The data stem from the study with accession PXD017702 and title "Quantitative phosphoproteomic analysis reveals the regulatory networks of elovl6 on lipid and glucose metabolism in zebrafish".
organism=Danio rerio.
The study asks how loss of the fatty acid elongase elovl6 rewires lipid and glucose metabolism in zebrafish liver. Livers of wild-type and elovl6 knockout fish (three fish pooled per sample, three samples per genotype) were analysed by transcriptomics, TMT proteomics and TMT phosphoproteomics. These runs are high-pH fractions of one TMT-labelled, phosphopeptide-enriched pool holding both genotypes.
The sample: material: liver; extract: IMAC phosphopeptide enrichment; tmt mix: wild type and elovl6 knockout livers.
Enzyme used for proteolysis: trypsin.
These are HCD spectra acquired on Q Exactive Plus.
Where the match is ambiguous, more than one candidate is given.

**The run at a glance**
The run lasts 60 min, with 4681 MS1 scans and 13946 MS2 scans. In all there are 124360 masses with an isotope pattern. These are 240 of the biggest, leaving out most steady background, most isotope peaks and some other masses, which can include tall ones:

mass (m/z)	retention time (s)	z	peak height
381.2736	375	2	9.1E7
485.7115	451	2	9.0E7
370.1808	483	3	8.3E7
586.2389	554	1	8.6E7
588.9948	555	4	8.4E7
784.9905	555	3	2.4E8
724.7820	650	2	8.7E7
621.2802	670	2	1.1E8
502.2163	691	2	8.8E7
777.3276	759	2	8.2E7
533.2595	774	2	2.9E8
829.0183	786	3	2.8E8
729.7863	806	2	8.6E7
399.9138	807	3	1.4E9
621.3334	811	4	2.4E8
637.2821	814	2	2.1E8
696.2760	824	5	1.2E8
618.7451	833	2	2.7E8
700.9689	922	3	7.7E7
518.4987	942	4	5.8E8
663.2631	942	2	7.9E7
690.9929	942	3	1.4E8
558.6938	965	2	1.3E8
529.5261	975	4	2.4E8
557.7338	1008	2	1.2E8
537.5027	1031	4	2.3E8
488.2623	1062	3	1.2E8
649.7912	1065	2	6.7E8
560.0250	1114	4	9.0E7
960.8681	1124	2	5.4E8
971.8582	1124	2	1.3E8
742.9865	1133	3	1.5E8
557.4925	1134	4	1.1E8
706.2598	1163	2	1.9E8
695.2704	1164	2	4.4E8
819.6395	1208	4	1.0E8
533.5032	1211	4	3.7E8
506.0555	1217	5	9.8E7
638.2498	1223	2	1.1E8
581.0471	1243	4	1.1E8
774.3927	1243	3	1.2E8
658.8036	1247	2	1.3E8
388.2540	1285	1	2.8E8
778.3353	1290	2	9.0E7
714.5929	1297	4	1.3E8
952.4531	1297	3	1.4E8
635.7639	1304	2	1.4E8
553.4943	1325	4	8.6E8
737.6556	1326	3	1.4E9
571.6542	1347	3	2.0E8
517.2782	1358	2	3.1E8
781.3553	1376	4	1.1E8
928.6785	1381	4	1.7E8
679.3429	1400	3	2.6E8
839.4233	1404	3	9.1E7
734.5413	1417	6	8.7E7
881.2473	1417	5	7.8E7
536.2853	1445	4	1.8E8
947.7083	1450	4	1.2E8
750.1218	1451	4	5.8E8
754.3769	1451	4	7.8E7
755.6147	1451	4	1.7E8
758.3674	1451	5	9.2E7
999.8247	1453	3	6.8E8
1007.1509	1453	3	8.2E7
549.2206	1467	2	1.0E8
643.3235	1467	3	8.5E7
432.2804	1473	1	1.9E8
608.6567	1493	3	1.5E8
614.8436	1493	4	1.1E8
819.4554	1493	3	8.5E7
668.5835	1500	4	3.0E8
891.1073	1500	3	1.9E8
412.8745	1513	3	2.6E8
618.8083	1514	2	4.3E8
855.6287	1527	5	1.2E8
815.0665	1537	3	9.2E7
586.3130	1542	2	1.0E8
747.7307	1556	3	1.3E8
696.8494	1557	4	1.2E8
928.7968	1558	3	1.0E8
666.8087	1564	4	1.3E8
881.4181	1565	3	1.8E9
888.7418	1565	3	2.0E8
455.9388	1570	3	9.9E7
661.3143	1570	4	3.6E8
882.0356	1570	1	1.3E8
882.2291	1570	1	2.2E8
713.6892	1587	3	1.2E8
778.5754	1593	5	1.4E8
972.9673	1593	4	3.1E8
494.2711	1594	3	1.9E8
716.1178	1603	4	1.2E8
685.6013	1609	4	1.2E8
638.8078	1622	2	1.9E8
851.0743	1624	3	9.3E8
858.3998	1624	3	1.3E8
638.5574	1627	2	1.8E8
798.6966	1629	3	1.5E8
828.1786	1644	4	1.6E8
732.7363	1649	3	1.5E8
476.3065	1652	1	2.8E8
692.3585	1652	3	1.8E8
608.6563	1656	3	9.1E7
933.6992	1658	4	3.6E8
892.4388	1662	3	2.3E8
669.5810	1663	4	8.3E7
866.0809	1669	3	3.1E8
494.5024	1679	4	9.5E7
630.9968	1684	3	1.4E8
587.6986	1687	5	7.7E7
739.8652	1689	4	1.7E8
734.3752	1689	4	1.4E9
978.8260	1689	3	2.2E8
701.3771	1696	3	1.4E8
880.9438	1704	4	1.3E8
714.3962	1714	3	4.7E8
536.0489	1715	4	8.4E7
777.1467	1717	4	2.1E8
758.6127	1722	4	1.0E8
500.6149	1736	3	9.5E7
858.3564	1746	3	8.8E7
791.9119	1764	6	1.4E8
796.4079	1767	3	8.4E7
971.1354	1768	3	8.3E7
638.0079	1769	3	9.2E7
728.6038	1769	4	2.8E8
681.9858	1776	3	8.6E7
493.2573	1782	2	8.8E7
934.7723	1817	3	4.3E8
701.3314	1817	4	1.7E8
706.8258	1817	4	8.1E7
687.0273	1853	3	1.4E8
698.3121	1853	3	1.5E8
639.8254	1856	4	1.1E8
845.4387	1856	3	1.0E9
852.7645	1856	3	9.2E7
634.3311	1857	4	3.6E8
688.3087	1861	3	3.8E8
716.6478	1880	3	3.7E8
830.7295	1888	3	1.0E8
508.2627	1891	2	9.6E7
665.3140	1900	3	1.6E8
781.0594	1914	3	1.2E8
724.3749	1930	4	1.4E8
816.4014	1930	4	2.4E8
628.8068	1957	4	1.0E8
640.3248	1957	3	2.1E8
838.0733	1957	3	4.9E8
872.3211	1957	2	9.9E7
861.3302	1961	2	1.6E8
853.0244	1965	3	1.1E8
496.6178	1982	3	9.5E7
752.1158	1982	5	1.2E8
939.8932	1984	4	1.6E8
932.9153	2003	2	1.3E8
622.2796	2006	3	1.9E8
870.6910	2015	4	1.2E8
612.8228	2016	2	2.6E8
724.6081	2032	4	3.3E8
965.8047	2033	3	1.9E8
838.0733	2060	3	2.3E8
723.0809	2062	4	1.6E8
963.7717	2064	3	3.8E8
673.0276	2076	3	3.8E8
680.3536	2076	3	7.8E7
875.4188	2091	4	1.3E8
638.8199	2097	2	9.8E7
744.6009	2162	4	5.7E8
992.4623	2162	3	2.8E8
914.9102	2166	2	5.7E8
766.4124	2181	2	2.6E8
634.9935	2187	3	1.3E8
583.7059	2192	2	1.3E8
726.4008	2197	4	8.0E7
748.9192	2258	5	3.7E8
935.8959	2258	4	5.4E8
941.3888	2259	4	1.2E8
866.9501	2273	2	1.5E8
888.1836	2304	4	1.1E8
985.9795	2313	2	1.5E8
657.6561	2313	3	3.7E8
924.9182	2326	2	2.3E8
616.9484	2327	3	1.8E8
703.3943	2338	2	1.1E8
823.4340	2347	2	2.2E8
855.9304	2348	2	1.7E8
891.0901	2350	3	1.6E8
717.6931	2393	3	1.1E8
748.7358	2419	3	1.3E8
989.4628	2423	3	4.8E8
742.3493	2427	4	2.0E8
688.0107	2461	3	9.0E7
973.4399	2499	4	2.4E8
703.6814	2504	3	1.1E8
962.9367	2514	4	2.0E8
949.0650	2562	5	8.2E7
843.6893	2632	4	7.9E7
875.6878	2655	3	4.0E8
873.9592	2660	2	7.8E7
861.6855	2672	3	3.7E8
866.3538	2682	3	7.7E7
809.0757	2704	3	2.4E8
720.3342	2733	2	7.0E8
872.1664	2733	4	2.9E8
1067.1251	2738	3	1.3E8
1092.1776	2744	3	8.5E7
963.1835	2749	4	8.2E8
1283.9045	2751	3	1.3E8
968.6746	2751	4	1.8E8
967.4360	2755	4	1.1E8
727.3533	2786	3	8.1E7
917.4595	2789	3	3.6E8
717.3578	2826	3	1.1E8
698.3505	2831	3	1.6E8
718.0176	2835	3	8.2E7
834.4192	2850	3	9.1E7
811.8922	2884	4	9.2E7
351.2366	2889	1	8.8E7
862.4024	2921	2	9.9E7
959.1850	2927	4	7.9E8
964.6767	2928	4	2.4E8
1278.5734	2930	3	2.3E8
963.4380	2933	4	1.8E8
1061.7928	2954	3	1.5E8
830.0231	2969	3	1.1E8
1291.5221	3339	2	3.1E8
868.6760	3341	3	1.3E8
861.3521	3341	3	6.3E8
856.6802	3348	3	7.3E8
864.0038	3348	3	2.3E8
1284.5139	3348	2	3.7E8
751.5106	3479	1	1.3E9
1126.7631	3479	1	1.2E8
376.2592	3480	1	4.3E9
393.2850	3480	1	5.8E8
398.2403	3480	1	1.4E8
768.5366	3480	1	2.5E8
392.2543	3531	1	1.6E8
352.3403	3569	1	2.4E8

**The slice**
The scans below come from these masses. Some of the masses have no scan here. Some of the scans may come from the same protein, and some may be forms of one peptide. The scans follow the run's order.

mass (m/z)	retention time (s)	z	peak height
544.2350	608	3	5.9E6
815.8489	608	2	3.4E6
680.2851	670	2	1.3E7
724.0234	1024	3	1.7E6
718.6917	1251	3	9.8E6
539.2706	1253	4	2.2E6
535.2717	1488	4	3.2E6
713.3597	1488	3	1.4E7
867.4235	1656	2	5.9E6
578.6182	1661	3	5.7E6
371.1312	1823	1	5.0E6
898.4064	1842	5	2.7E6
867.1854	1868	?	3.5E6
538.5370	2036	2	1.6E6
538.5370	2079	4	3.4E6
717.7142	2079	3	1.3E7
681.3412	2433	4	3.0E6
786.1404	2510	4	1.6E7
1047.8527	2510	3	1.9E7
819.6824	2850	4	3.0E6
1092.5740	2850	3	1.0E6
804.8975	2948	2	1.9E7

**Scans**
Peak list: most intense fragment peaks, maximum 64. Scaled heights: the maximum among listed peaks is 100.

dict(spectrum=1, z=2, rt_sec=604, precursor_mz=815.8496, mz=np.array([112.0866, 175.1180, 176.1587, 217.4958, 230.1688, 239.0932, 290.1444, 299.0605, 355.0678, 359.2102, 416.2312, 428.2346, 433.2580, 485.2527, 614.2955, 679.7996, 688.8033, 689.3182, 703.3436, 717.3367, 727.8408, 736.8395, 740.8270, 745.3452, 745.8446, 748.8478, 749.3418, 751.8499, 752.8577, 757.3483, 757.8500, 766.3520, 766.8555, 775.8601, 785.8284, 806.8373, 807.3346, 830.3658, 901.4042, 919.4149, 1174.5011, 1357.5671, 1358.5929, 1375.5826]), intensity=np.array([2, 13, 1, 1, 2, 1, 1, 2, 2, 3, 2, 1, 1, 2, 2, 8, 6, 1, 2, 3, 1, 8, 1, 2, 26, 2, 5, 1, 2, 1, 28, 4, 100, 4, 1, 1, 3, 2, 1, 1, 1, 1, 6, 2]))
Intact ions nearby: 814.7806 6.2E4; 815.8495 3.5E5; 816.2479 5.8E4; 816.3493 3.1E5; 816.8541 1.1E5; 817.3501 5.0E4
Leading candidate: [TMT6plex]-EGS[Phospho]ESEAGERDR
Confidence in the match: 98%
Protein: Protein virilizer homolog isoform X1 (virma, A0A8M2B4B7)
Interpreted peaks:
mz,ion
766.8555,p-H3PO4²⁺
175.1180,y1
679.7996,b11-H3PO4²⁺
1358.5929,b11-H3PO4
359.2102,b1
807.3346,p-NH3²⁺
830.3658,b6-H3PO4
614.2955,b4-H3PO4
230.1688,tag ion
485.2527,b3-H3PO4
703.3436,y6
416.2312,b2
112.0866,imm R-NH3
428.2346,y3-H2O
806.8373,p-H2O²⁺
901.4042,b7-H3PO4
290.1444,y2
919.4149,y8
1174.5011,y11-H3PO4

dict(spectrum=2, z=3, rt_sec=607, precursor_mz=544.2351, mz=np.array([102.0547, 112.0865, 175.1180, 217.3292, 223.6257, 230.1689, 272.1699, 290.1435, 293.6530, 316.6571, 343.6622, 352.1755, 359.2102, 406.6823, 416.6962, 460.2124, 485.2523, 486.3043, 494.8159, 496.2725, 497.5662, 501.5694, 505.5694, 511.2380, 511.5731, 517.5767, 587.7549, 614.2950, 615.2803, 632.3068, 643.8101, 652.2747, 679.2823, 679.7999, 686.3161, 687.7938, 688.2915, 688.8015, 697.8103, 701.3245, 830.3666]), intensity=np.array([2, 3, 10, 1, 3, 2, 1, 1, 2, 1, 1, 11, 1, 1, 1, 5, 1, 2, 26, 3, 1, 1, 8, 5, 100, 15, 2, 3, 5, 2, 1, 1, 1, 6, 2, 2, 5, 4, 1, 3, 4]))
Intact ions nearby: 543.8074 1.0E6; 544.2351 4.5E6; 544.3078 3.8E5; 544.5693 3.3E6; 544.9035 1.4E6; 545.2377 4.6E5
The same neutral mass as scan 1, at another charge and at about the same time. Shared peaks include that scan's b1, y1 and y2.
Leading candidate: [TMT6plex]-EGS[Phospho]ESEAGERDR
Confidence in the match: 98%
Protein: Protein virilizer homolog isoform X1 (virma, A0A8M2B4B7)
Interpreted peaks:
mz,ion
511.5731,p-H3PO4³⁺
352.1755,y6²⁺
175.1180,y1
679.7999,b11-H3PO4²⁺
615.2803,y5-NH3
460.2124,y8²⁺
830.3666,b6-H3PO4
614.2950,b4-H3PO4
701.3245,b5-H3PO4
223.6257,y3²⁺
112.0865,imm R-NH3
102.0547,imm E
686.3161,y6-NH3
587.7549,y11-H3PO4²⁺
230.1689,tag ion
632.3068,y5
359.2102,b1
343.6622,y6-NH3²⁺
485.2523,b3-H3PO4
290.1435,y2
416.6962,y7²⁺
316.6571,y5²⁺

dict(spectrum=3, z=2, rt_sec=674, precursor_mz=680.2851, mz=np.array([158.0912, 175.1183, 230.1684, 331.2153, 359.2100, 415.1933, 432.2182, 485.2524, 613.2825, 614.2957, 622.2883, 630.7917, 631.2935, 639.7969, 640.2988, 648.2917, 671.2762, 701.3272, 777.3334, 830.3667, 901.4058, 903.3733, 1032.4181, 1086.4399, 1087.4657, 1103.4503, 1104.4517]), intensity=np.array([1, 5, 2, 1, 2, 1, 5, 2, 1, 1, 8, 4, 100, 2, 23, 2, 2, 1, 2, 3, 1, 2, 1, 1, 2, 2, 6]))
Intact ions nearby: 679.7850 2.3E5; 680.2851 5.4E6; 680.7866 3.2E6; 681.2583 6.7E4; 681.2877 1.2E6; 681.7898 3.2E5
Relative to scan 1, the neutral mass is about 271.13 Da lighter. Shared peaks include scan 1's b1 and y1. Shifted by that mass: that scan's y6 to 432.2182 (y4 here), y8 to 648.2917 (y6 here).
Leading candidate: [TMT6plex]-EGS[Phospho]ESEAGER
Confidence in the match: 99%
Protein: Protein virilizer homolog isoform X1 (virma, A0A8M2B4B7)
Interpreted peaks:
mz,ion
631.2935,p-H3PO4²⁺
432.2182,y4
175.1183,y1
830.3667,b6-H3PO4
671.2762,p-H2O²⁺
485.2524,b3-H3PO4
903.3733,y9-H3PO4
359.2100,b1
230.1684,tag ion
777.3334,y7
1087.4657,b9-H3PO4
648.2917,y6
158.0912,y1-NH3
614.2957,b4-H3PO4
901.4058,b7-H3PO4
331.2153,a1
701.3272,b5-H3PO4
415.1933,y4-NH3

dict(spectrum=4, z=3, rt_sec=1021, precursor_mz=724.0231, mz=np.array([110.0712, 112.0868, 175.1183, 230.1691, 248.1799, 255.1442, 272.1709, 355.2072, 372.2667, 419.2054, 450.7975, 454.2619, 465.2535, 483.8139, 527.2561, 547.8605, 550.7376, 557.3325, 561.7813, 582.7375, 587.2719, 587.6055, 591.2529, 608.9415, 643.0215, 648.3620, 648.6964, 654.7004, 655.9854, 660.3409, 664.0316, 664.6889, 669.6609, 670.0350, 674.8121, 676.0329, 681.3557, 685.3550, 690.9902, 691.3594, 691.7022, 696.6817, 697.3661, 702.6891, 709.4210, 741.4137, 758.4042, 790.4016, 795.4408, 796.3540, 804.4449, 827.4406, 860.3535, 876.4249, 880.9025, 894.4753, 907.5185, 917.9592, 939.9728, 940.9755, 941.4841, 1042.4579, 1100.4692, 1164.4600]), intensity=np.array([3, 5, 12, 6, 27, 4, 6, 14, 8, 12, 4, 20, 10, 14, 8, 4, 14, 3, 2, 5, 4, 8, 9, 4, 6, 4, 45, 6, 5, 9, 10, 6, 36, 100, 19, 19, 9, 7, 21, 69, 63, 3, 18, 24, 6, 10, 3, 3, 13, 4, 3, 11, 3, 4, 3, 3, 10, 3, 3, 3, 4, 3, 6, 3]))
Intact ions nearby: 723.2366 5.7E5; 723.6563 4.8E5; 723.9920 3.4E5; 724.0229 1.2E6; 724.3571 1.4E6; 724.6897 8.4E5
Leading candidate: [TMT6plex]-K[TMT6plex]RPGS[Phospho]M[Oxidation]VGPDGDM[Oxidation]PR
Confidence in the match: 99%
Protein: Rho GTPase-activating protein 17 (arhgap17a, F1R7M1)
Interpreted peaks:
mz,ion
691.3594,p-H3PO4³⁺
702.6891,p-CH4SO³⁺
355.2072,y3-CH4SO
483.8139,b5-H3PO4²⁺
175.1183,y1
419.2054,y3
827.4406,b12-H3PO4²⁺
741.4137,b10-H3PO4²⁺
591.2529,y5
527.2561,y5-CH4SO
372.2667,b2²⁺
230.1691,tag ion
272.1709,y2
112.0868,imm R-NH3
255.1442,y2-NH3
876.4249,b12²⁺
796.3540,y8-CH4SO
860.3535,y8
790.4016,b10²⁺
557.3325,b6-H3PO4²⁺
1042.4579,y10-CH4SO

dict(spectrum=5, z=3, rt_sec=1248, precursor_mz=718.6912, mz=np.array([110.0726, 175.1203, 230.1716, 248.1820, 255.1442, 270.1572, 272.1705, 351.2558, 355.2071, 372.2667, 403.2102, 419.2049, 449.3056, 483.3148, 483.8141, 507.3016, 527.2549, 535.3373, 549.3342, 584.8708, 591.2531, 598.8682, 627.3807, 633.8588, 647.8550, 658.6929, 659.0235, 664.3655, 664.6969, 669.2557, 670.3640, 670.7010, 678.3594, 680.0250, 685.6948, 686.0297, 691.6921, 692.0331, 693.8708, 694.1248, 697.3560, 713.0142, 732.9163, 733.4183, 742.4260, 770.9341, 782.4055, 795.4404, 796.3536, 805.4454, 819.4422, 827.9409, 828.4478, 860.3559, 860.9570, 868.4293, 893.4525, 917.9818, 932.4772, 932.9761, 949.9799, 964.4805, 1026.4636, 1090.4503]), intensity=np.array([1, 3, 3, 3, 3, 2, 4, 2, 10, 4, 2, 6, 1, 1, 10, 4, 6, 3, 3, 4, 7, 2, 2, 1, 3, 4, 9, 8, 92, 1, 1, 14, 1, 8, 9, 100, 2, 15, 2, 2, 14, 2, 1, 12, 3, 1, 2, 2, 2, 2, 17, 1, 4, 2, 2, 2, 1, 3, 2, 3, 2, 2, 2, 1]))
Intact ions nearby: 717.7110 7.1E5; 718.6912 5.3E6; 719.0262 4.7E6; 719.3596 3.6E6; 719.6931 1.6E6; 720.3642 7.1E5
Against scan 4, this peptide measures about 16.00 Da lighter. The peaks in common include that scan's b2²⁺, y1, y2, y3, y5 and y8. Moved by the same mass, divided by the ion's charge: that scan's b10²⁺ to 782.4055, b12²⁺ to 868.4293.
Leading candidate: [TMT6plex]-K[TMT6plex]RPGS[Phospho]MVGPDGDM[Oxidation]PR
Confidence in the match: 99%
Protein: Rho GTPase-activating protein 17 (arhgap17a, F1R7M1)
Interpreted peaks:
mz,ion
686.0297,p-H3PO4³⁺
819.4422,b12-H3PO4²⁺
697.3560,p-CH4SO³⁺
733.4183,b10-H3PO4²⁺
355.2071,y3-CH4SO
483.8141,b5-H3PO4²⁺
591.2531,y5
527.2549,y5-CH4SO
419.2049,y3
372.2667,b2²⁺
272.1705,y2
255.1442,y2-NH3
175.1203,y1
549.3342,b6-H3PO4²⁺
647.8550,b7²⁺
860.3559,y8
782.4055,b10²⁺
796.3536,y8-CH4SO
868.4293,b12²⁺
627.3807,b8-H3PO4²⁺
1026.4636,y10-CH4SO
598.8682,b7-H3PO4²⁺
713.0142,p-NH3³⁺
449.3056,b4²⁺

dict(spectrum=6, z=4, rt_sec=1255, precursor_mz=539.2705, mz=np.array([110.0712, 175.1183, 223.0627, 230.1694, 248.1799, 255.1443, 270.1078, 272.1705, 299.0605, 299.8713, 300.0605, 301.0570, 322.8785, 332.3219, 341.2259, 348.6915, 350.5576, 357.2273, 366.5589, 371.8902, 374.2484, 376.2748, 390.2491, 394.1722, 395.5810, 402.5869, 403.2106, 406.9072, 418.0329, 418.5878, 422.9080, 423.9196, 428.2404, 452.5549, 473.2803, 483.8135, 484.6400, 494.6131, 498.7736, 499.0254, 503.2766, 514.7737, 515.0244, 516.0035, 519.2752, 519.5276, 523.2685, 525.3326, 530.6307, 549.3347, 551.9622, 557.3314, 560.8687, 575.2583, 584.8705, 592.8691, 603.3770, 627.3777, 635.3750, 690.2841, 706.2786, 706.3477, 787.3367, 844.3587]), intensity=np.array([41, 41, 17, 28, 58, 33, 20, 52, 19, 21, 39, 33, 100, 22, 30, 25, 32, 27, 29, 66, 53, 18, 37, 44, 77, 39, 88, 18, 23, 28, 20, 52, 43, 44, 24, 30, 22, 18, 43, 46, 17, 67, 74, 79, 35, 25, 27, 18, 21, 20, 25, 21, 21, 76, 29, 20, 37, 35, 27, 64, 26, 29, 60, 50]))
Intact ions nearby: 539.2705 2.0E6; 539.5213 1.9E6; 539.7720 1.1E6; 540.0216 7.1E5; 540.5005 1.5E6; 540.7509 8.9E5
Relative to scan 4, the neutral mass is about 15.99 Da lighter. Shared peaks include scan 4's y1 and y2. Moved by the same mass: scan 4's y3 to 403.2106, y5 to 575.2583, y8 to 844.3587.
Leading candidate: [TMT6plex]-K[TMT6plex]RPGS[Phospho]M[Oxidation]VGPDGDMPR
Confidence in the match: 99%
Protein: Rho GTPase-activating protein 17 (arhgap17a, F1R7M1)
Interpreted peaks:
mz,ion
403.2106,y3
575.2583,y5
515.0244,p-H3PO4⁴⁺ M+1
514.7737,p-H3PO4⁴⁺
690.2841,y6
787.3367,y7
272.1705,y2
844.3587,y8
394.1722,y7²⁺
175.1183,y1
255.1443,y2-NH3
483.8135,b5-H3PO4²⁺
230.1694,tag ion
635.3750,b8-H3PO4²⁺
523.2685,p-CH4SO⁴⁺
299.8713,b4³⁺
557.3314,b6-H3PO4²⁺
270.1078,int GPD

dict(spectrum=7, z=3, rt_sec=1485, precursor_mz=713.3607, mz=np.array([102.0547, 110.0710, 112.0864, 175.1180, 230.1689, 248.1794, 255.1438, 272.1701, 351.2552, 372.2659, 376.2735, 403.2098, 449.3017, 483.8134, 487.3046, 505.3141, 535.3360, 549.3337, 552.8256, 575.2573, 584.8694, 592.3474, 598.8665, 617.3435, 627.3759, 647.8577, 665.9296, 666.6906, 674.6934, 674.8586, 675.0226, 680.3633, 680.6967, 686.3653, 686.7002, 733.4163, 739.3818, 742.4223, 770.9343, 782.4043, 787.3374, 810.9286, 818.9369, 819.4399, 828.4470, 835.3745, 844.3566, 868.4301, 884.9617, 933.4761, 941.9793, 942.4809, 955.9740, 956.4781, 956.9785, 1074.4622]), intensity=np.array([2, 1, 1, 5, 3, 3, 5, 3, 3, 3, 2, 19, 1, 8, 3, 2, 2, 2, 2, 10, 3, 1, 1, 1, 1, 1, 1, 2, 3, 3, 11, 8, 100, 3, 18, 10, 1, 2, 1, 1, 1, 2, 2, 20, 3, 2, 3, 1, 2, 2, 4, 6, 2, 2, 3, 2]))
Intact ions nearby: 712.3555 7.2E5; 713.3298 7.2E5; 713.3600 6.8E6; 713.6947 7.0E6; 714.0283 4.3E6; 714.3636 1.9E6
Compared with scan 5, this peptide measures about 15.99 Da lighter. The peaks in common include scan 5's b2²⁺, b4²⁺, b7²⁺, b10²⁺, b12²⁺, y1 and y2. Shifted by that mass: scan 5's y3 to 403.2098, y5 to 575.2573, y8 to 844.3566.
Leading candidate: [TMT6plex]-K[TMT6plex]RPGS[Phospho]MVGPDGDMPR
Confidence in the match: 99%
Protein: Rho GTPase-activating protein 17 (arhgap17a, F1R7M1)
Interpreted peaks:
mz,ion
680.6967,p-H3PO4³⁺
819.4399,b12-H3PO4²⁺
403.2098,y3
575.2573,y5
733.4163,b10-H3PO4²⁺
483.8134,b5-H3PO4²⁺
255.1438,y2-NH3
175.1180,y1
844.3566,y8
372.2659,b2²⁺
230.1689,tag ion
272.1701,y2
884.9617,b13-H3PO4²⁺
549.3337,b6-H3PO4²⁺
1074.4622,y10
598.8665,b7-H3PO4²⁺
782.4043,b10²⁺
868.4301,b12²⁺
112.0864,imm R-NH3
787.3374,y7
449.3017,b4²⁺
647.8577,b7²⁺
627.3759,b8-H3PO4²⁺

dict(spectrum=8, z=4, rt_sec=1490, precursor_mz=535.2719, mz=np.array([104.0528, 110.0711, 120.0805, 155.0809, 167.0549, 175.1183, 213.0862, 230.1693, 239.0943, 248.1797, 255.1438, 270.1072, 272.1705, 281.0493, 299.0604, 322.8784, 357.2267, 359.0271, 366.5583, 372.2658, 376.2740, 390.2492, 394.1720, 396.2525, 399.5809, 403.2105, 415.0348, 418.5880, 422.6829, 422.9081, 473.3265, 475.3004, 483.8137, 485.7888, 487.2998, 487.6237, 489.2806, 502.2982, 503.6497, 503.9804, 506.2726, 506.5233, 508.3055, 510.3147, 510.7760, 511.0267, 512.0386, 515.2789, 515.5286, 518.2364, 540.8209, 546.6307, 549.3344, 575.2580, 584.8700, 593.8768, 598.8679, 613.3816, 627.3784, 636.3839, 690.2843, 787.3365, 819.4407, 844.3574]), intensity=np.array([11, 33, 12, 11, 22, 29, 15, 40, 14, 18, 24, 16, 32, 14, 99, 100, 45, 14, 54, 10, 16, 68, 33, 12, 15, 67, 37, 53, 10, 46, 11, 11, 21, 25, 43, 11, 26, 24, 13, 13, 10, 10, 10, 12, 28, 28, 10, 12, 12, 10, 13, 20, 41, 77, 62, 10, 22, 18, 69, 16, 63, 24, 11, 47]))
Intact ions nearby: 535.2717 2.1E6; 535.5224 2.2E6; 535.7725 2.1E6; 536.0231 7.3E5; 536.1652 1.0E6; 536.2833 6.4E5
The same neutral mass as scan 7, at another charge and at about the same time. The peaks in common include scan 7's b2²⁺, y1, y2, y3, y5, y7 and y8.
Leading candidate: [TMT6plex]-K[TMT6plex]RPGS[Phospho]MVGPDGDMPR
Confidence in the match: 99%
Protein: Rho GTPase-activating protein 17 (arhgap17a, F1R7M1)
Interpreted peaks:
mz,ion
575.2580,y5
627.3784,b8-H3PO4²⁺
403.2105,y3
690.2843,y6
844.3574,y8
549.3344,b6-H3PO4²⁺
230.1693,tag ion
394.1720,y7²⁺
272.1705,y2
175.1183,y1
511.0267,p-H3PO4⁴⁺ M+1
510.7760,p-H3PO4⁴⁺
255.1438,y2-NH3
787.3365,y7
598.8679,b7-H3PO4²⁺
483.8137,b5-H3PO4²⁺
270.1072,int GPD
104.0528,imm M
819.4407,b12-H3PO4²⁺
372.2658,b2²⁺
518.2364,y4
422.6829,y8²⁺

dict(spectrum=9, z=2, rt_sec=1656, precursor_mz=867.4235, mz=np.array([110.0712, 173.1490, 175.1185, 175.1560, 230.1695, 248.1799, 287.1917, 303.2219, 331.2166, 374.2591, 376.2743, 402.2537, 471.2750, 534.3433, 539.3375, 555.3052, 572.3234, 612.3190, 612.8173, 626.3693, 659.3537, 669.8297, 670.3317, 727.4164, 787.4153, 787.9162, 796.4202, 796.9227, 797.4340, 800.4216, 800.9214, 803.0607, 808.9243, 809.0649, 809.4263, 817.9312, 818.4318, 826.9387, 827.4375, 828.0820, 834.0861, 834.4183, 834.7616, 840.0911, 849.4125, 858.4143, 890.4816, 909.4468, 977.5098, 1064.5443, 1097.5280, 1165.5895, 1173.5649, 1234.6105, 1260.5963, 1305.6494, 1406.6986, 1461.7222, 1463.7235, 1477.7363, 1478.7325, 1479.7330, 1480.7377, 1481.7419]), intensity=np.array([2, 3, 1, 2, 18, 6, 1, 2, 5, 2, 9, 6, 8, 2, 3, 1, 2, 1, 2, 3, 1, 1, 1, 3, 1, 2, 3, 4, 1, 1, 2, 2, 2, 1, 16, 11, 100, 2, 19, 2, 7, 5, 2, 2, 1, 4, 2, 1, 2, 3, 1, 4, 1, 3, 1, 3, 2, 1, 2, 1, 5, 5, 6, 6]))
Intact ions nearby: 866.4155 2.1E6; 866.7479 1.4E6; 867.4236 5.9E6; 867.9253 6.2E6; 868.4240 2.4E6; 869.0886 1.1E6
Leading candidate: [TMT6plex]-TAS[Phospho]TSSYTSYK[TMT6plex]
Confidence in the match: 99%
Protein: Drebrin-like protein A isoform X1 (si:dkey-40c11.2, F1QWF1)
Interpreted peaks:
mz,ion
818.4318,p-H3PO4²⁺
230.1695,tag ion
376.2743,y1
471.2750,b3-H3PO4
402.2537,b2
331.2166,b1
1165.5895,y8
858.4143,p-H2O²⁺
626.3693,y3
727.4164,y4
1234.6105,y9-H3PO4
1064.5443,y7
1305.6494,y10-H3PO4
539.3375,y2
977.5098,y6
572.3234,b4-H3PO4
374.2591,a2
890.4816,y5
303.2219,a1
909.4468,b7-H3PO4
1260.5963,b10-H3PO4
1097.5280,b9-H3PO4
659.3537,b5-H3PO4

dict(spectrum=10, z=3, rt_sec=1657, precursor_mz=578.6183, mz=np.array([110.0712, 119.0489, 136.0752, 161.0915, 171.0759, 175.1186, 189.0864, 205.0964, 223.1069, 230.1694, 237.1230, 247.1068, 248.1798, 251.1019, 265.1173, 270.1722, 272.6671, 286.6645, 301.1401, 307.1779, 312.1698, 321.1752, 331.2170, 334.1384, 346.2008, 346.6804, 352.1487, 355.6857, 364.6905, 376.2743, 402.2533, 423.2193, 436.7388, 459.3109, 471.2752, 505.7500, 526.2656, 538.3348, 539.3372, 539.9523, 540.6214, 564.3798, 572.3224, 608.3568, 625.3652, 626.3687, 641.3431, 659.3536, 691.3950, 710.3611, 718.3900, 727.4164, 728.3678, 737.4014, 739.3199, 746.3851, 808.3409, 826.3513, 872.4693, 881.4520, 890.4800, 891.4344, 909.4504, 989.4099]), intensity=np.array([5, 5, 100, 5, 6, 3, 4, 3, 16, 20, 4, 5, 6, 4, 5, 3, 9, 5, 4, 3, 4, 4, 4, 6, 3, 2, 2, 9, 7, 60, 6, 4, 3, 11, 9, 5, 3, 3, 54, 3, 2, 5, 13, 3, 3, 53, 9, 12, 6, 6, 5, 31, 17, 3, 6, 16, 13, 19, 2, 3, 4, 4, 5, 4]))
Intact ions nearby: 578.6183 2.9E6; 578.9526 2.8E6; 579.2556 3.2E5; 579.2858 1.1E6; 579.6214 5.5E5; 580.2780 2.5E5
The same neutral mass as scan 9, in a different charge state and at about the same time. Recurring here: scan 9's b1, b2, y1, y2, y3, y4 and y5.
Leading candidate: [TMT6plex]-TAS[Phospho]TSSYTSYK[TMT6plex]
Confidence in the match: 90%
Could also be: [TMT6plex]-TAST[Phospho]SSYTSYK[TMT6plex] - 5%
Protein: Drebrin-like protein A isoform X1 (si:dkey-40c11.2, F1QWF1)
Interpreted peaks, taking the likeliest candidate:
mz,ion
136.0752,imm Y
376.2743,y1
539.3372,y2
626.3687,y3
727.4164,y4
230.1694,tag ion
826.3513,b6-H2O
223.1069,int SY-CO
746.3851,b6-H3PO4
572.3224,b4-H3PO4
659.3536,b5-H3PO4
471.2752,b3-H3PO4
402.2533,b2
171.0759,int TS-H2O
334.1384,int SYT-H2O
739.3199,b5-H2O
161.0915,int TS-CO
247.1068,int YT-H2O
265.1173,int YT
909.4504,b7-H3PO4
237.1230,int YT-CO
251.1019,int SY
989.4099,b7-H2O
331.2170,b1
189.0864,int TS
890.4800,y5
436.7388,y5-H2O²⁺
270.1722,y2²⁺
608.3568,y3-H2O
872.4693,y5-H2O
352.1487,int SYT

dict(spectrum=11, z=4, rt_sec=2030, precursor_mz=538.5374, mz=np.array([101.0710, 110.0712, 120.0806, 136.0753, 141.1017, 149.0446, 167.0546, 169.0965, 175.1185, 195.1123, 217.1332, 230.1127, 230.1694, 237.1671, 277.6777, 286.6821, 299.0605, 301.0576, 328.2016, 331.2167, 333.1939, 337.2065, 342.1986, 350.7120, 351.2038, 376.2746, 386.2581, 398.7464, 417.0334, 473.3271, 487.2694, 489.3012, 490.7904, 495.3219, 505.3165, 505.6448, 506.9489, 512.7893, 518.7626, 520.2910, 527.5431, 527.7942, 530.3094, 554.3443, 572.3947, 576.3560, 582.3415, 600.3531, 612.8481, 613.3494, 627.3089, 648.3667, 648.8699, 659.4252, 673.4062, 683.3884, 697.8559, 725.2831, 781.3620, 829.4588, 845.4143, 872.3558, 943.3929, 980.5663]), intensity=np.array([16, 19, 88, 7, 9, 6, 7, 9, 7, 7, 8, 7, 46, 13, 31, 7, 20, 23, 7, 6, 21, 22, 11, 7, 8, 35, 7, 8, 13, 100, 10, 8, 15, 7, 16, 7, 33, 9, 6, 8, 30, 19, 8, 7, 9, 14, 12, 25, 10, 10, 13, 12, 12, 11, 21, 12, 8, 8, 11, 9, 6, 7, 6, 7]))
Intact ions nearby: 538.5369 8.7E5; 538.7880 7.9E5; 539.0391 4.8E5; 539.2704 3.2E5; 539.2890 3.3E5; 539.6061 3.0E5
Leading candidate: [TMT6plex]-TS[Phospho]SLTQFPPSHSVPK[TMT6plex]
Confidence in the match: 50%
Could also be: [TMT6plex]-TSS[Phospho]LTQFPPSHSVPK[TMT6plex] - 45%
Protein: Ran-binding protein 3 (ranbp3b, Q6PCR4)
Interpreted peaks, taking the likeliest candidate:
mz,ion
473.3271,y2
120.0806,imm F
230.1694,tag ion
376.2746,y1
600.3531,b4-H3PO4
110.0712,imm H
101.0710,imm Q
490.7904,y7²⁺
237.1671,y2²⁺
781.3620,b5-H2O
659.4252,y4
613.3494,y9²⁺ M+1
487.2694,b3-H3PO4
612.8481,y9²⁺
829.4588,b6-H3PO4
572.3947,y3
398.7464,y5²⁺
530.3094,y8-H2O²⁺
980.5663,y7
331.2167,b1

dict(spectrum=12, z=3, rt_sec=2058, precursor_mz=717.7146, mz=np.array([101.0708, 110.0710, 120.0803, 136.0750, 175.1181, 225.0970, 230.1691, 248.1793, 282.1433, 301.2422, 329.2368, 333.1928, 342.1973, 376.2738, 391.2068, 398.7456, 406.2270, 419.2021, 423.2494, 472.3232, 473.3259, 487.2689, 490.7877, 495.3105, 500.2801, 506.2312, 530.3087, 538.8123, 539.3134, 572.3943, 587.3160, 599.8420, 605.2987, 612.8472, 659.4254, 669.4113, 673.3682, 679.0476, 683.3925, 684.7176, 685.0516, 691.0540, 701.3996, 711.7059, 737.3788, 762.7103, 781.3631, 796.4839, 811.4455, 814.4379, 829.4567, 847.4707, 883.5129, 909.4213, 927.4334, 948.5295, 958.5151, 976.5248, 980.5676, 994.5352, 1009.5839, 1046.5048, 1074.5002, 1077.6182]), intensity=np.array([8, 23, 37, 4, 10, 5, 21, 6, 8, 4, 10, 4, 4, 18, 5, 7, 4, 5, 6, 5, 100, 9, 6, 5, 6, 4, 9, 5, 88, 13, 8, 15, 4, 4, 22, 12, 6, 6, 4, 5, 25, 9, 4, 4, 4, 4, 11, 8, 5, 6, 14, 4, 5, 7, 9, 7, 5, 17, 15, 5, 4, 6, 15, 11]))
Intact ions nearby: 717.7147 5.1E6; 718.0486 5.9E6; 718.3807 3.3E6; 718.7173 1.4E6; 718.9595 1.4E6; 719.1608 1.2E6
Leading candidate: [TMT6plex]-TS[Phospho]SLTQFPPSHSVPK[TMT6plex]
Confidence in the match: 40%
Could also be: [TMT6plex]-TSS[Phospho]LTQFPPSHSVPK[TMT6plex] - 35%; [TMT6plex]-T[Phospho]SSLTQFPPSHSVPK[TMT6plex] - 20%
Protein: Ran-binding protein 3 (ranbp3b, Q6PCR4)
Interpreted peaks, taking the likeliest candidate:
mz,ion
473.3259,y2
539.3134,y8²⁺
120.0803,imm F
685.0516,p-H3PO4³⁺
110.0710,imm H
659.4254,y4
230.1691,tag ion
376.2738,y1
976.5248,b7-H3PO4
980.5676,y7
1074.5002,b7
829.4567,b6-H3PO4
572.3943,y3
781.3631,b5-H2O
1077.6182,y8
530.3087,y8-H2O²⁺
487.2689,b3-H3PO4
927.4334,b6
101.0708,imm Q
796.4839,y5
282.1433,int PPS
909.4213,b6-H2O
398.7456,y5²⁺
490.7877,y7²⁺
1046.5048,a7
225.0970,int SH
883.5129,y6
419.2021,int PPSH
605.2987,int PPSHSV
612.8472,y9²⁺
506.2312,int PPSHS
711.7059,p-H2O³⁺
701.3996,b5-H3PO4

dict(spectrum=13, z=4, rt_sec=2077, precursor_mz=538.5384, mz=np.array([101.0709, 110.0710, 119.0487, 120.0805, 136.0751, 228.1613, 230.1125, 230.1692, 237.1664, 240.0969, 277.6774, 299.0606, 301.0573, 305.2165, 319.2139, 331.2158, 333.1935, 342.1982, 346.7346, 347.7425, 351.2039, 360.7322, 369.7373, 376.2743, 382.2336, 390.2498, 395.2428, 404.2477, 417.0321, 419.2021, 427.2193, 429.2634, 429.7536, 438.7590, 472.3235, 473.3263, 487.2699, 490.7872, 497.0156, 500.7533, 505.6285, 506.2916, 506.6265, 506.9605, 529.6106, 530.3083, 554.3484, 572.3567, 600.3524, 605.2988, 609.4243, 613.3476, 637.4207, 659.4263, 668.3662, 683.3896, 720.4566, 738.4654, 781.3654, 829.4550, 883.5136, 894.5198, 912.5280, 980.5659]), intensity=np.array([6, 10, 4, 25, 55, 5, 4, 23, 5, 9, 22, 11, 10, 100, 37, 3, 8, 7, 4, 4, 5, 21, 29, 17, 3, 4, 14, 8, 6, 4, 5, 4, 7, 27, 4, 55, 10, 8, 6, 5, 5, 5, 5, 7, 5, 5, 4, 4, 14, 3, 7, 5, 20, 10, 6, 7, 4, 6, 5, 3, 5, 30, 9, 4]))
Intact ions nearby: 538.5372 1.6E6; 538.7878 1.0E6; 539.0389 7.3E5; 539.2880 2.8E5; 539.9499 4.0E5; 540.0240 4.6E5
Leading candidate: [TMT6plex]-TS[Phospho]SLTQFPPSHSVPK[TMT6plex]
Confidence in the match: 55%
Could also be: [TMT6plex]-TSS[Phospho]LTQFPPSHSVPK[TMT6plex] - 40%
Protein: Ran-binding protein 3 (ranbp3b, Q6PCR4)
Interpreted peaks, taking the likeliest candidate:
mz,ion
473.3263,y2
120.0805,imm F
230.1692,tag ion
376.2743,y1
600.3524,b4-H3PO4
110.0710,imm H
659.4263,y4
487.2699,b3-H3PO4
490.7872,y7²⁺
101.0709,imm Q
668.3662,y10-NH3²⁺
781.3654,b5-H2O
237.1664,y2²⁺
530.3083,y8-H2O²⁺
883.5136,y6
419.2021,int PPSH
980.5659,y7
331.2158,b1
829.4550,b6-H3PO4
605.2988,int PPSHSV

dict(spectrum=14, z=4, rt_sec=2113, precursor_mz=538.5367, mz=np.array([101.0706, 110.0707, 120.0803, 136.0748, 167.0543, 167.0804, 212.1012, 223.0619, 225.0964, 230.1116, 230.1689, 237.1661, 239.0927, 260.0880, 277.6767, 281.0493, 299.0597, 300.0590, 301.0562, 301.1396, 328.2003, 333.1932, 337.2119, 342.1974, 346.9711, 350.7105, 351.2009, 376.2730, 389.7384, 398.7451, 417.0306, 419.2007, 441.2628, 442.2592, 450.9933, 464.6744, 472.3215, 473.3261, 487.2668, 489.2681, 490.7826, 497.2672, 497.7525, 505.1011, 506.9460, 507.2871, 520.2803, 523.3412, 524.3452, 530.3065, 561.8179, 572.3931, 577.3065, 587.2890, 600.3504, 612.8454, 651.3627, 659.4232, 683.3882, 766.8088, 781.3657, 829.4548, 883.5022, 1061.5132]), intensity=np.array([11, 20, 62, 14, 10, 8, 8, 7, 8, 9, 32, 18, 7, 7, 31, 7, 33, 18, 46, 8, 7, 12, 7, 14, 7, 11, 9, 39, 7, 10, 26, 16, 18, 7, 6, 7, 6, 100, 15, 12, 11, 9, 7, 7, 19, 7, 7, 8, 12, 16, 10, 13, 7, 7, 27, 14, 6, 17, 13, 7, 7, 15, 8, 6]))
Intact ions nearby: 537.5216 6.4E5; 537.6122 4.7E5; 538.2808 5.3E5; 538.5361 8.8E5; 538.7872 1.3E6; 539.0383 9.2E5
Leading candidate: [TMT6plex]-TS[Phospho]SLTQFPPSHSVPK[TMT6plex]
Confidence in the match: 45%
Could also be: [TMT6plex]-TSS[Phospho]LTQFPPSHSVPK[TMT6plex] - 35%; [TMT6plex]-T[Phospho]SSLTQFPPSHSVPK[TMT6plex] - 15%
Protein: Ran-binding protein 3 (ranbp3b, Q6PCR4)
Interpreted peaks, taking the likeliest candidate:
mz,ion
473.3261,y2
120.0803,imm F
376.2730,y1
230.1689,tag ion
600.3504,b4-H3PO4
110.0707,imm H
237.1661,y2²⁺
659.4232,y4
530.3065,y8-H2O²⁺
419.2007,int PPSH
829.4548,b6-H3PO4
487.2668,b3-H3PO4
612.8454,y9²⁺
572.3931,y3
101.0706,imm Q
490.7826,y7²⁺
398.7451,y5²⁺
230.1116,int TQ
212.1012,int TQ-H2O
225.0964,int SH
442.2592,y6²⁺
781.3657,b5-H2O
389.7384,y5-H2O²⁺

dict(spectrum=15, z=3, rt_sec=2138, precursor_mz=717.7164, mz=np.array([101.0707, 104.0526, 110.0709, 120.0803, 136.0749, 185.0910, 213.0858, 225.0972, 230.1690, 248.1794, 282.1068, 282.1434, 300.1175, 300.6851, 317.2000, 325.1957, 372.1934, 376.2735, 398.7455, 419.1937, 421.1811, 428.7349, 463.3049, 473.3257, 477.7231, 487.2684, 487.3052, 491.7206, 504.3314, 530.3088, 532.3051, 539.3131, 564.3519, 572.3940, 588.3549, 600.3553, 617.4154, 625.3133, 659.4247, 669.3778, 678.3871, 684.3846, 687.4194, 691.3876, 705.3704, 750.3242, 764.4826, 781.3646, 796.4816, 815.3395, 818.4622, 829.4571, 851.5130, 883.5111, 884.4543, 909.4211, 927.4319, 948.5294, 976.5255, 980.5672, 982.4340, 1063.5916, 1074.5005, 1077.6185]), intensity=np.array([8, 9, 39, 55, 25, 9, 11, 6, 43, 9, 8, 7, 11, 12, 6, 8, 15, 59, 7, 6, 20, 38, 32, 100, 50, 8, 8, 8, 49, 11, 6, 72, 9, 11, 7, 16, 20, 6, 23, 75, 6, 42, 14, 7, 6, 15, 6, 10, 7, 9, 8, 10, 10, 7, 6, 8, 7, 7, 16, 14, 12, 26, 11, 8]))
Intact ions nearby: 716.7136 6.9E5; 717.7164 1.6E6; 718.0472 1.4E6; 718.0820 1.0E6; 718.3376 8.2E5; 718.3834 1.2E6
Leading candidate: [TMT6plex]-TSS[Phospho]LTQFPPSHSVPK[TMT6plex]
Confidence in the match: 45%
Could also be: [TMT6plex]-TS[Phospho]SLTQFPPSHSVPK[TMT6plex] - 45%; [TMT6plex]-T[Phospho]SSLTQFPPSHSVPK[TMT6plex] - 10%
Protein: Ran-binding protein 3 (ranbp3b, Q6PCR4)
Interpreted peaks, taking the likeliest candidate:
mz,ion
473.3257,y2
539.3131,y8²⁺
376.2735,y1
120.0803,imm F
230.1690,tag ion
110.0709,imm H
659.4247,y4
600.3553,b4-H3PO4
976.5255,b7-H3PO4
980.5672,y7
1074.5005,b7
572.3940,y3
530.3088,y8-H2O²⁺
829.4571,b6-H3PO4
781.3646,b5-H2O
185.0910,int PS
101.0707,imm Q
487.2684,b3-H3PO4
909.4211,b6-H2O
1077.6185,y8
398.7455,y5²⁺
282.1434,int PPS
883.5111,y6
796.4816,y5
927.4319,b6
225.0972,int SH

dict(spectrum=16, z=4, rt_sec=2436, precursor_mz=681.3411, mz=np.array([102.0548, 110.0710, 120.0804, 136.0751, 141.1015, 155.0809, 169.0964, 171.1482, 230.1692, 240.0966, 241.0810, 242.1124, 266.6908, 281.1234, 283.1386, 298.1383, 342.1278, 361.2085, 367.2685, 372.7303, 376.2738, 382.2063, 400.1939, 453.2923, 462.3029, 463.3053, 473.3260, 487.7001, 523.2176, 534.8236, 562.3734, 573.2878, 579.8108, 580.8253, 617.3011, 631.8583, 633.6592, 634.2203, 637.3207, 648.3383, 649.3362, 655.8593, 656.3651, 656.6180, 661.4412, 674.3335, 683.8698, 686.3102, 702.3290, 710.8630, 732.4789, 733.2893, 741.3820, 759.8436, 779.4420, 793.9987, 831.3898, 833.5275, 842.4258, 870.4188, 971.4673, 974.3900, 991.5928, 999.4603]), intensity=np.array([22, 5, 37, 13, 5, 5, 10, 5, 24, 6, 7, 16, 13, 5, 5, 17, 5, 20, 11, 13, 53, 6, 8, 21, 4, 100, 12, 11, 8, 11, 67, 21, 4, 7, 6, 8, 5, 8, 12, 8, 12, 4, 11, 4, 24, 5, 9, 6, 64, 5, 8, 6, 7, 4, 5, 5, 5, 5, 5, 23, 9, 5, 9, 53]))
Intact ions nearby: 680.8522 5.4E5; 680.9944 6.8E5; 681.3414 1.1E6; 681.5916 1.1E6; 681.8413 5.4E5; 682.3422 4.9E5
Leading candidate: [TMT6plex]-MPDEPAEPSS[Phospho]PNAVSATAVVSK[TMT6plex]
Confidence in the match: 80%
Could also be: [TMT6plex]-MPDEPAEPS[Phospho]SPNAVSATAVVSK[TMT6plex] - 15%
Protein: Bromodomain-containing protein 3b isoform X1 (brd3b, A0AC58JHJ2)
Interpreted peaks, taking the likeliest candidate:
mz,ion
463.3053,y2
562.3734,y3
702.3290,b4
999.4603,b7
376.2738,y1
230.1692,tag ion
661.4412,y4
870.4188,b6
102.0548,imm E
573.2878,b3
361.2085,b1
298.1383,int EPA
169.0964,int PA
991.5928,y8
971.4673,a7
732.4789,y5
634.2203,int PSS[Phospho]PNA
382.2063,int PNAV
674.3335,a4
842.4258,a6
833.5275,y6
342.1278,int PDE
141.1015,int PA-CO
283.1386,int PNA

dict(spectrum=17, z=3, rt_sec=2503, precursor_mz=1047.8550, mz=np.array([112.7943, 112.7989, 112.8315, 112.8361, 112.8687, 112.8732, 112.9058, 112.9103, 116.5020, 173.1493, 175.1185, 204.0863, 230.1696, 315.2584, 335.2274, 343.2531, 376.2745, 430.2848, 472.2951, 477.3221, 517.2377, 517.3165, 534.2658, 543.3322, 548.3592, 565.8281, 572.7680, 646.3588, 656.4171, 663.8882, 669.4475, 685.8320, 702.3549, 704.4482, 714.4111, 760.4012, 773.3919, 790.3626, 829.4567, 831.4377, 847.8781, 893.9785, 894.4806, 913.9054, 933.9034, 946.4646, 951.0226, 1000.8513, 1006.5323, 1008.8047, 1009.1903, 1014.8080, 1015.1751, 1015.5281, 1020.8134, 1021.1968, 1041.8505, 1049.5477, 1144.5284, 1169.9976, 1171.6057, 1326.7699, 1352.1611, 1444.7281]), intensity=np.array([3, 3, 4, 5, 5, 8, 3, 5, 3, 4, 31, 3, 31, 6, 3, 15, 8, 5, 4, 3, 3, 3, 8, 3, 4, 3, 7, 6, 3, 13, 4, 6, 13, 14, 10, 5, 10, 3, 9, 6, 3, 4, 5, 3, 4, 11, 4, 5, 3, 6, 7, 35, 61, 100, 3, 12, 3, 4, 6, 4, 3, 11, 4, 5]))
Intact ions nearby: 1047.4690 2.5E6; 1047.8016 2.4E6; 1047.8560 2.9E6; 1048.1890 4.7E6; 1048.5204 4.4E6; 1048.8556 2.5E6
Leading candidate: [TMT6plex]-LSSENADS[Phospho]EIETETPVK[TMT6plex]APAPFDR
Confidence in the match: 99%
Protein: Vitellogenin 2 (vtg2, Q1MTC4)
Interpreted peaks:
mz,ion
230.1696,tag ion
175.1185,y1
343.2531,b1
663.8882,y10²⁺
702.3549,y6
1326.7699,y10
946.4646,b7
714.4111,y11²⁺
773.3919,y7
829.4567,y13²⁺
534.2658,y4
646.3588,b4
315.2584,a1
1144.5284,b9-H3PO4
831.4377,b6
430.2848,b2
760.4012,b5
894.4806,y14²⁺ M+1
893.9785,y14²⁺
1049.5477,y17-H3PO4²⁺
565.8281,y8²⁺
1041.8505,p-H2O³⁺
1171.6057,b18-H3PO4²⁺
517.3165,b3
1006.5323,y16-NH3²⁺
517.2377,y4-NH3

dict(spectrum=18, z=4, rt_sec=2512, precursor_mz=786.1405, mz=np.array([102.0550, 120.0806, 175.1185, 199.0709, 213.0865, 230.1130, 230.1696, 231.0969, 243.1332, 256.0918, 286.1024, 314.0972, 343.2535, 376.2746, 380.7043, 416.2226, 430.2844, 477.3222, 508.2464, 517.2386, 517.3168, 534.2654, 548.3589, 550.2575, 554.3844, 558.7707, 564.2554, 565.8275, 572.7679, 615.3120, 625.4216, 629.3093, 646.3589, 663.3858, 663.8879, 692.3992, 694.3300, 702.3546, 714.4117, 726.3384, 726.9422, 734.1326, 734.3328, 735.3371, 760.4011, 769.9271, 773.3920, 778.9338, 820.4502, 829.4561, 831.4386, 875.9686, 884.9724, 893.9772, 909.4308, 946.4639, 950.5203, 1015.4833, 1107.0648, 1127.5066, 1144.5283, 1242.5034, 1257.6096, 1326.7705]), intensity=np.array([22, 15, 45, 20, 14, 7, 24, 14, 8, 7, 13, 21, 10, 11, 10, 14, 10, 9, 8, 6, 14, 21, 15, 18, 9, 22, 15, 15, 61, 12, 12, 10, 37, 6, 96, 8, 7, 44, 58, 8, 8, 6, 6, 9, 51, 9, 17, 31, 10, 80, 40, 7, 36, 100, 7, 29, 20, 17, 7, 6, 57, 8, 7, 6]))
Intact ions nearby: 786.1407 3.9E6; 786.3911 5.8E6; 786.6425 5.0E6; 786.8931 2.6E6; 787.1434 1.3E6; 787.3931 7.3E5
Same neutral mass as scan 17, in a different charge state and at about the same time. The peaks in common include scan 17's y6, y7, y8²⁺, y10, y10²⁺, y11²⁺, y13²⁺ and y14²⁺.
Leading candidate: [TMT6plex]-LSSENADS[Phospho]EIETETPVK[TMT6plex]APAPFDR
Confidence in the match: 99%
Protein: Vitellogenin 2 (vtg2, Q1MTC4)
Interpreted peaks:
mz,ion
893.9772,y14²⁺
663.8879,y10²⁺
829.4561,y13²⁺
714.4117,y11²⁺
1144.5283,b9-H3PO4
760.4011,b5
175.1185,y1
702.3546,y6
831.4386,b6
646.3589,b4
884.9724,y14-H2O²⁺
778.9338,y12²⁺
946.4639,b7
230.1696,tag ion
102.0550,imm E
534.2654,y4
950.5203,y15²⁺
1015.4833,b8-H3PO4
773.3920,y7
120.0806,imm F
565.8275,y8²⁺
231.0969,int ET
517.3168,b3
213.0865,int ET-H2O
625.4216,int PVK[TMT6plex]A
343.2535,b1
430.2844,b2
820.4502,y13-H2O²⁺
554.3844,int PVK[TMT6plex]
769.9271,y12-H2O²⁺
243.1332,int EI
1242.5034,b9
1107.0648,y18-H3PO4²⁺
1257.6096,b10-H3PO4
517.2386,y4-NH3
1326.7705,y10

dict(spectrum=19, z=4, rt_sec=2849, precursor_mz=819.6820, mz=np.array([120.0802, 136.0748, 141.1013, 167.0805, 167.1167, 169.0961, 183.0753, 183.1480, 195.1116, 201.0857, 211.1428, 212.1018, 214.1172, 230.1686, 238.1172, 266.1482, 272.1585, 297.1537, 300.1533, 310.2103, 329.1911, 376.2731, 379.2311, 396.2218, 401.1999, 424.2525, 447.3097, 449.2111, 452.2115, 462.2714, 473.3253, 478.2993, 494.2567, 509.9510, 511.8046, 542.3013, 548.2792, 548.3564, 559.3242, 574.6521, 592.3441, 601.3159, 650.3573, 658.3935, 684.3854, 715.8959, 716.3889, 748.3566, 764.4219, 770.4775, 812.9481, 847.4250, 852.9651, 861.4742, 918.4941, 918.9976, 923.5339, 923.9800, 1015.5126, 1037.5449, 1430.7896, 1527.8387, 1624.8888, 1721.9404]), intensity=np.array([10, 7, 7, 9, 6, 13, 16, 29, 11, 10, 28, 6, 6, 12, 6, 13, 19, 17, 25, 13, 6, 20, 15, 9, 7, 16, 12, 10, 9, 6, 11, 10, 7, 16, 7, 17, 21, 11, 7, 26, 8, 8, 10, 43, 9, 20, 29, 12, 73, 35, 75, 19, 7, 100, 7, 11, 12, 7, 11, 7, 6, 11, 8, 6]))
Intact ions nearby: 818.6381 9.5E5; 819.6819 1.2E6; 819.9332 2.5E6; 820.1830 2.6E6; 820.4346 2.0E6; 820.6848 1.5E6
Leading candidate: [Acetyl]-SAVTS[Phospho]PAQVPAPIVNPPPPEFINSGK[TMT6plex]PGR
Confidence in the match: 90%
Protein: Bromodomain-containing protein 3b isoform X1 (brd3b, A0AC58JHJ2)
Interpreted peaks:
mz,ion
861.4742,y14²⁺
812.9481,y13²⁺
764.4219,y12²⁺
183.1480,int PI-CO
211.1428,int PI
574.6521,y14³⁺
300.1533,b3
715.8959,y11²⁺
272.1585,a3
542.3013,y13³⁺
297.1537,int PAQ
509.9510,y12³⁺
183.0753,b2-H2O
424.2525,int PIVN
379.2311,int PAPI
169.0961,int PA
310.2103,int PIV
266.1482,int PAP
230.1686,tag ion
1527.8387,y12
195.1116,int PP
918.9976,y15²⁺ M+1
478.2993,int PAPIV
120.0802,imm F
201.0857,b2
396.2218,int PAQV
1624.8888,y13
592.3441,int PAPIVN
918.4941,y15²⁺
852.9651,y14-NH3²⁺
141.1013,int PA-CO
401.1999,b4
167.1167,int PP-CO
212.1018,int NP
1430.7896,y11
329.1911,y3
214.1172,int VN
1721.9404,y14

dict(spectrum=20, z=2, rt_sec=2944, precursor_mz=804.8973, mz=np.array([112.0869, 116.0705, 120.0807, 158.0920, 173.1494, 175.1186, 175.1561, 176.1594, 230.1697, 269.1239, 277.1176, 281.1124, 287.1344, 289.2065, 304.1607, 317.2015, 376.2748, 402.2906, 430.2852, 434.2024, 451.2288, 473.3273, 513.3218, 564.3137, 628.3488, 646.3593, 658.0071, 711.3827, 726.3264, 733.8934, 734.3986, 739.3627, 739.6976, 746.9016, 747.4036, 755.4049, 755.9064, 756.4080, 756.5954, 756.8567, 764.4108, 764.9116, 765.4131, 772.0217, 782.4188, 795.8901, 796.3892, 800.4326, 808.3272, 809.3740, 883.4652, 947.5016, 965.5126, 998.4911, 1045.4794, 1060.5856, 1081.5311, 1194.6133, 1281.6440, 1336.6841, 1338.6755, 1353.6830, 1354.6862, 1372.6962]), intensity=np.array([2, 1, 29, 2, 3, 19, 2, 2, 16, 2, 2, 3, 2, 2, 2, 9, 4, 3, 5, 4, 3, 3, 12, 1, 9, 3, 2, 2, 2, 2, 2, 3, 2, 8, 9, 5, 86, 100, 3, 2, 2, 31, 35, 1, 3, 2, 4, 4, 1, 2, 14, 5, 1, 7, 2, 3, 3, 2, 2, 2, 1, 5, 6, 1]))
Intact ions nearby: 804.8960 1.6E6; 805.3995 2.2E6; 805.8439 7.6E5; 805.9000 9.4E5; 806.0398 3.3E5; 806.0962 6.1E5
Leading candidate: [TMT6plex]-SLT[Phospho]DTAFIFER
Confidence in the match: 99%
Protein: Drebrin-like protein A isoform X1 (si:dkey-40c11.2, F1QWF1)
Interpreted peaks:
mz,ion
756.4080,p-H3PO4²⁺ M+1
755.9064,p-H3PO4²⁺
120.0807,imm F
175.1186,y1
230.1697,tag ion
883.4652,y7
513.3218,b3-H3PO4
628.3488,b4-H3PO4
317.2015,b1
998.4911,y8
947.5016,b7-H3PO4
430.2852,b2
434.2024,y3-NH3
796.3892,p-NH3²⁺
800.4326,b6-H3PO4
1081.5311,y9-H3PO4
1060.5856,b8-H3PO4
782.4188,y6
402.2906,a2
451.2288,y3
711.3827,y5
795.8901,p-H2O²⁺
1336.6841,b10-H3PO4
289.2065,a1
764.4108,y6-H2O
277.1176,int FE
1194.6133,y10-H3PO4
304.1607,y2
287.1344,y2-NH3
1045.4794,b7
112.0869,imm R-NH3
158.0920,y1-NH3
726.3264,b4
564.3137,y4

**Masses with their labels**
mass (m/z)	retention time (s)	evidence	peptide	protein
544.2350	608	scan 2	[TMT6plex]-EGS[Phospho]ESEAGERDR	virma
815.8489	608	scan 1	[TMT6plex]-EGS[Phospho]ESEAGERDR	virma
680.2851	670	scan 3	[TMT6plex]-EGS[Phospho]ESEAGER	virma
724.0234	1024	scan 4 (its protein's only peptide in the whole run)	[TMT6plex]-K[TMT6plex]RPGS[Phospho]M[Oxidation]VGPDGDM[Oxidation]PR	arhgap17a (rests on one peptide)
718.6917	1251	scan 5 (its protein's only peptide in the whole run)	[TMT6plex]-K[TMT6plex]RPGS[Phospho]MVGPDGDM[Oxidation]PR	arhgap17a (rests on one peptide)
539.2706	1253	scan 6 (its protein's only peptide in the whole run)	[TMT6plex]-K[TMT6plex]RPGS[Phospho]M[Oxidation]VGPDGDMPR	arhgap17a (rests on one peptide)
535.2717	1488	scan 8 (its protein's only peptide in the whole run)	[TMT6plex]-K[TMT6plex]RPGS[Phospho]MVGPDGDMPR	arhgap17a (rests on one peptide)
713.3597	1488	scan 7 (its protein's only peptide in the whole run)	[TMT6plex]-K[TMT6plex]RPGS[Phospho]MVGPDGDMPR	arhgap17a (rests on one peptide)
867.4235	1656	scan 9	[TMT6plex]-TAS[Phospho]TSSYTSYK[TMT6plex]	si:dkey-40c11.2
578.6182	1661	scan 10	[TMT6plex]-TAS[Phospho]TSSYTSYK[TMT6plex] (site uncertain)	si:dkey-40c11.2
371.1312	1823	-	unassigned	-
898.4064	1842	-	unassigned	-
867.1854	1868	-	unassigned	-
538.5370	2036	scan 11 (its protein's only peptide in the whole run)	[TMT6plex]-TS[Phospho]SLTQFPPSHSVPK[TMT6plex] (site uncertain)	ranbp3b (rests on one peptide)
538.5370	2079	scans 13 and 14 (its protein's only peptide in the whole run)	[TMT6plex]-TS[Phospho]SLTQFPPSHSVPK[TMT6plex] (site uncertain)	ranbp3b (rests on one peptide)
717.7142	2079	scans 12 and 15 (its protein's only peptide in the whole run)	[TMT6plex]-TSS[Phospho]LTQFPPSHSVPK[TMT6plex] (site uncertain)	ranbp3b (rests on one peptide)
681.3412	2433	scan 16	[TMT6plex]-MPDEPAEPSS[Phospho]PNAVSATAVVSK[TMT6plex] (site uncertain)	brd3b
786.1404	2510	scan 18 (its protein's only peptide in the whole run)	[TMT6plex]-LSSENADS[Phospho]EIETETPVK[TMT6plex]APAPFDR	vtg2 (rests on one peptide)
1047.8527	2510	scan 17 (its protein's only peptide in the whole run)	[TMT6plex]-LSSENADS[Phospho]EIETETPVK[TMT6plex]APAPFDR	vtg2 (rests on one peptide)
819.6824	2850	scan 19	[Acetyl]-SAVTS[Phospho]PAQVPAPIVNPPPPEFINSGK[TMT6plex]PGR	brd3b
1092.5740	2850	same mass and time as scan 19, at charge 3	[Acetyl]-SAVTS[Phospho]PAQVPAPIVNPPPPEFINSGK[TMT6plex]PGR	brd3b
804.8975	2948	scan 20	[TMT6plex]-SLT[Phospho]DTAFIFER	si:dkey-40c11.2

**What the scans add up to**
- Scans 1, 2 and 3: 2 peptides of Protein virilizer homolog isoform X1 (virma, A0A8M2B4B7). These scans cover residues 579-590 of its 1850 residues.
- Scans 9, 10 and 20: 2 peptides of Drebrin-like protein A isoform X1 (si:dkey-40c11.2, F1QWF1). These scans cover residues 322-332 and 354-364 of its 745 residues.
- Scans 16 and 19: 2 peptides of Bromodomain-containing protein 3b isoform X1 (brd3b, A0AC58JHJ2). These scans cover residues 2-30 and 398-419 of its 730 residues.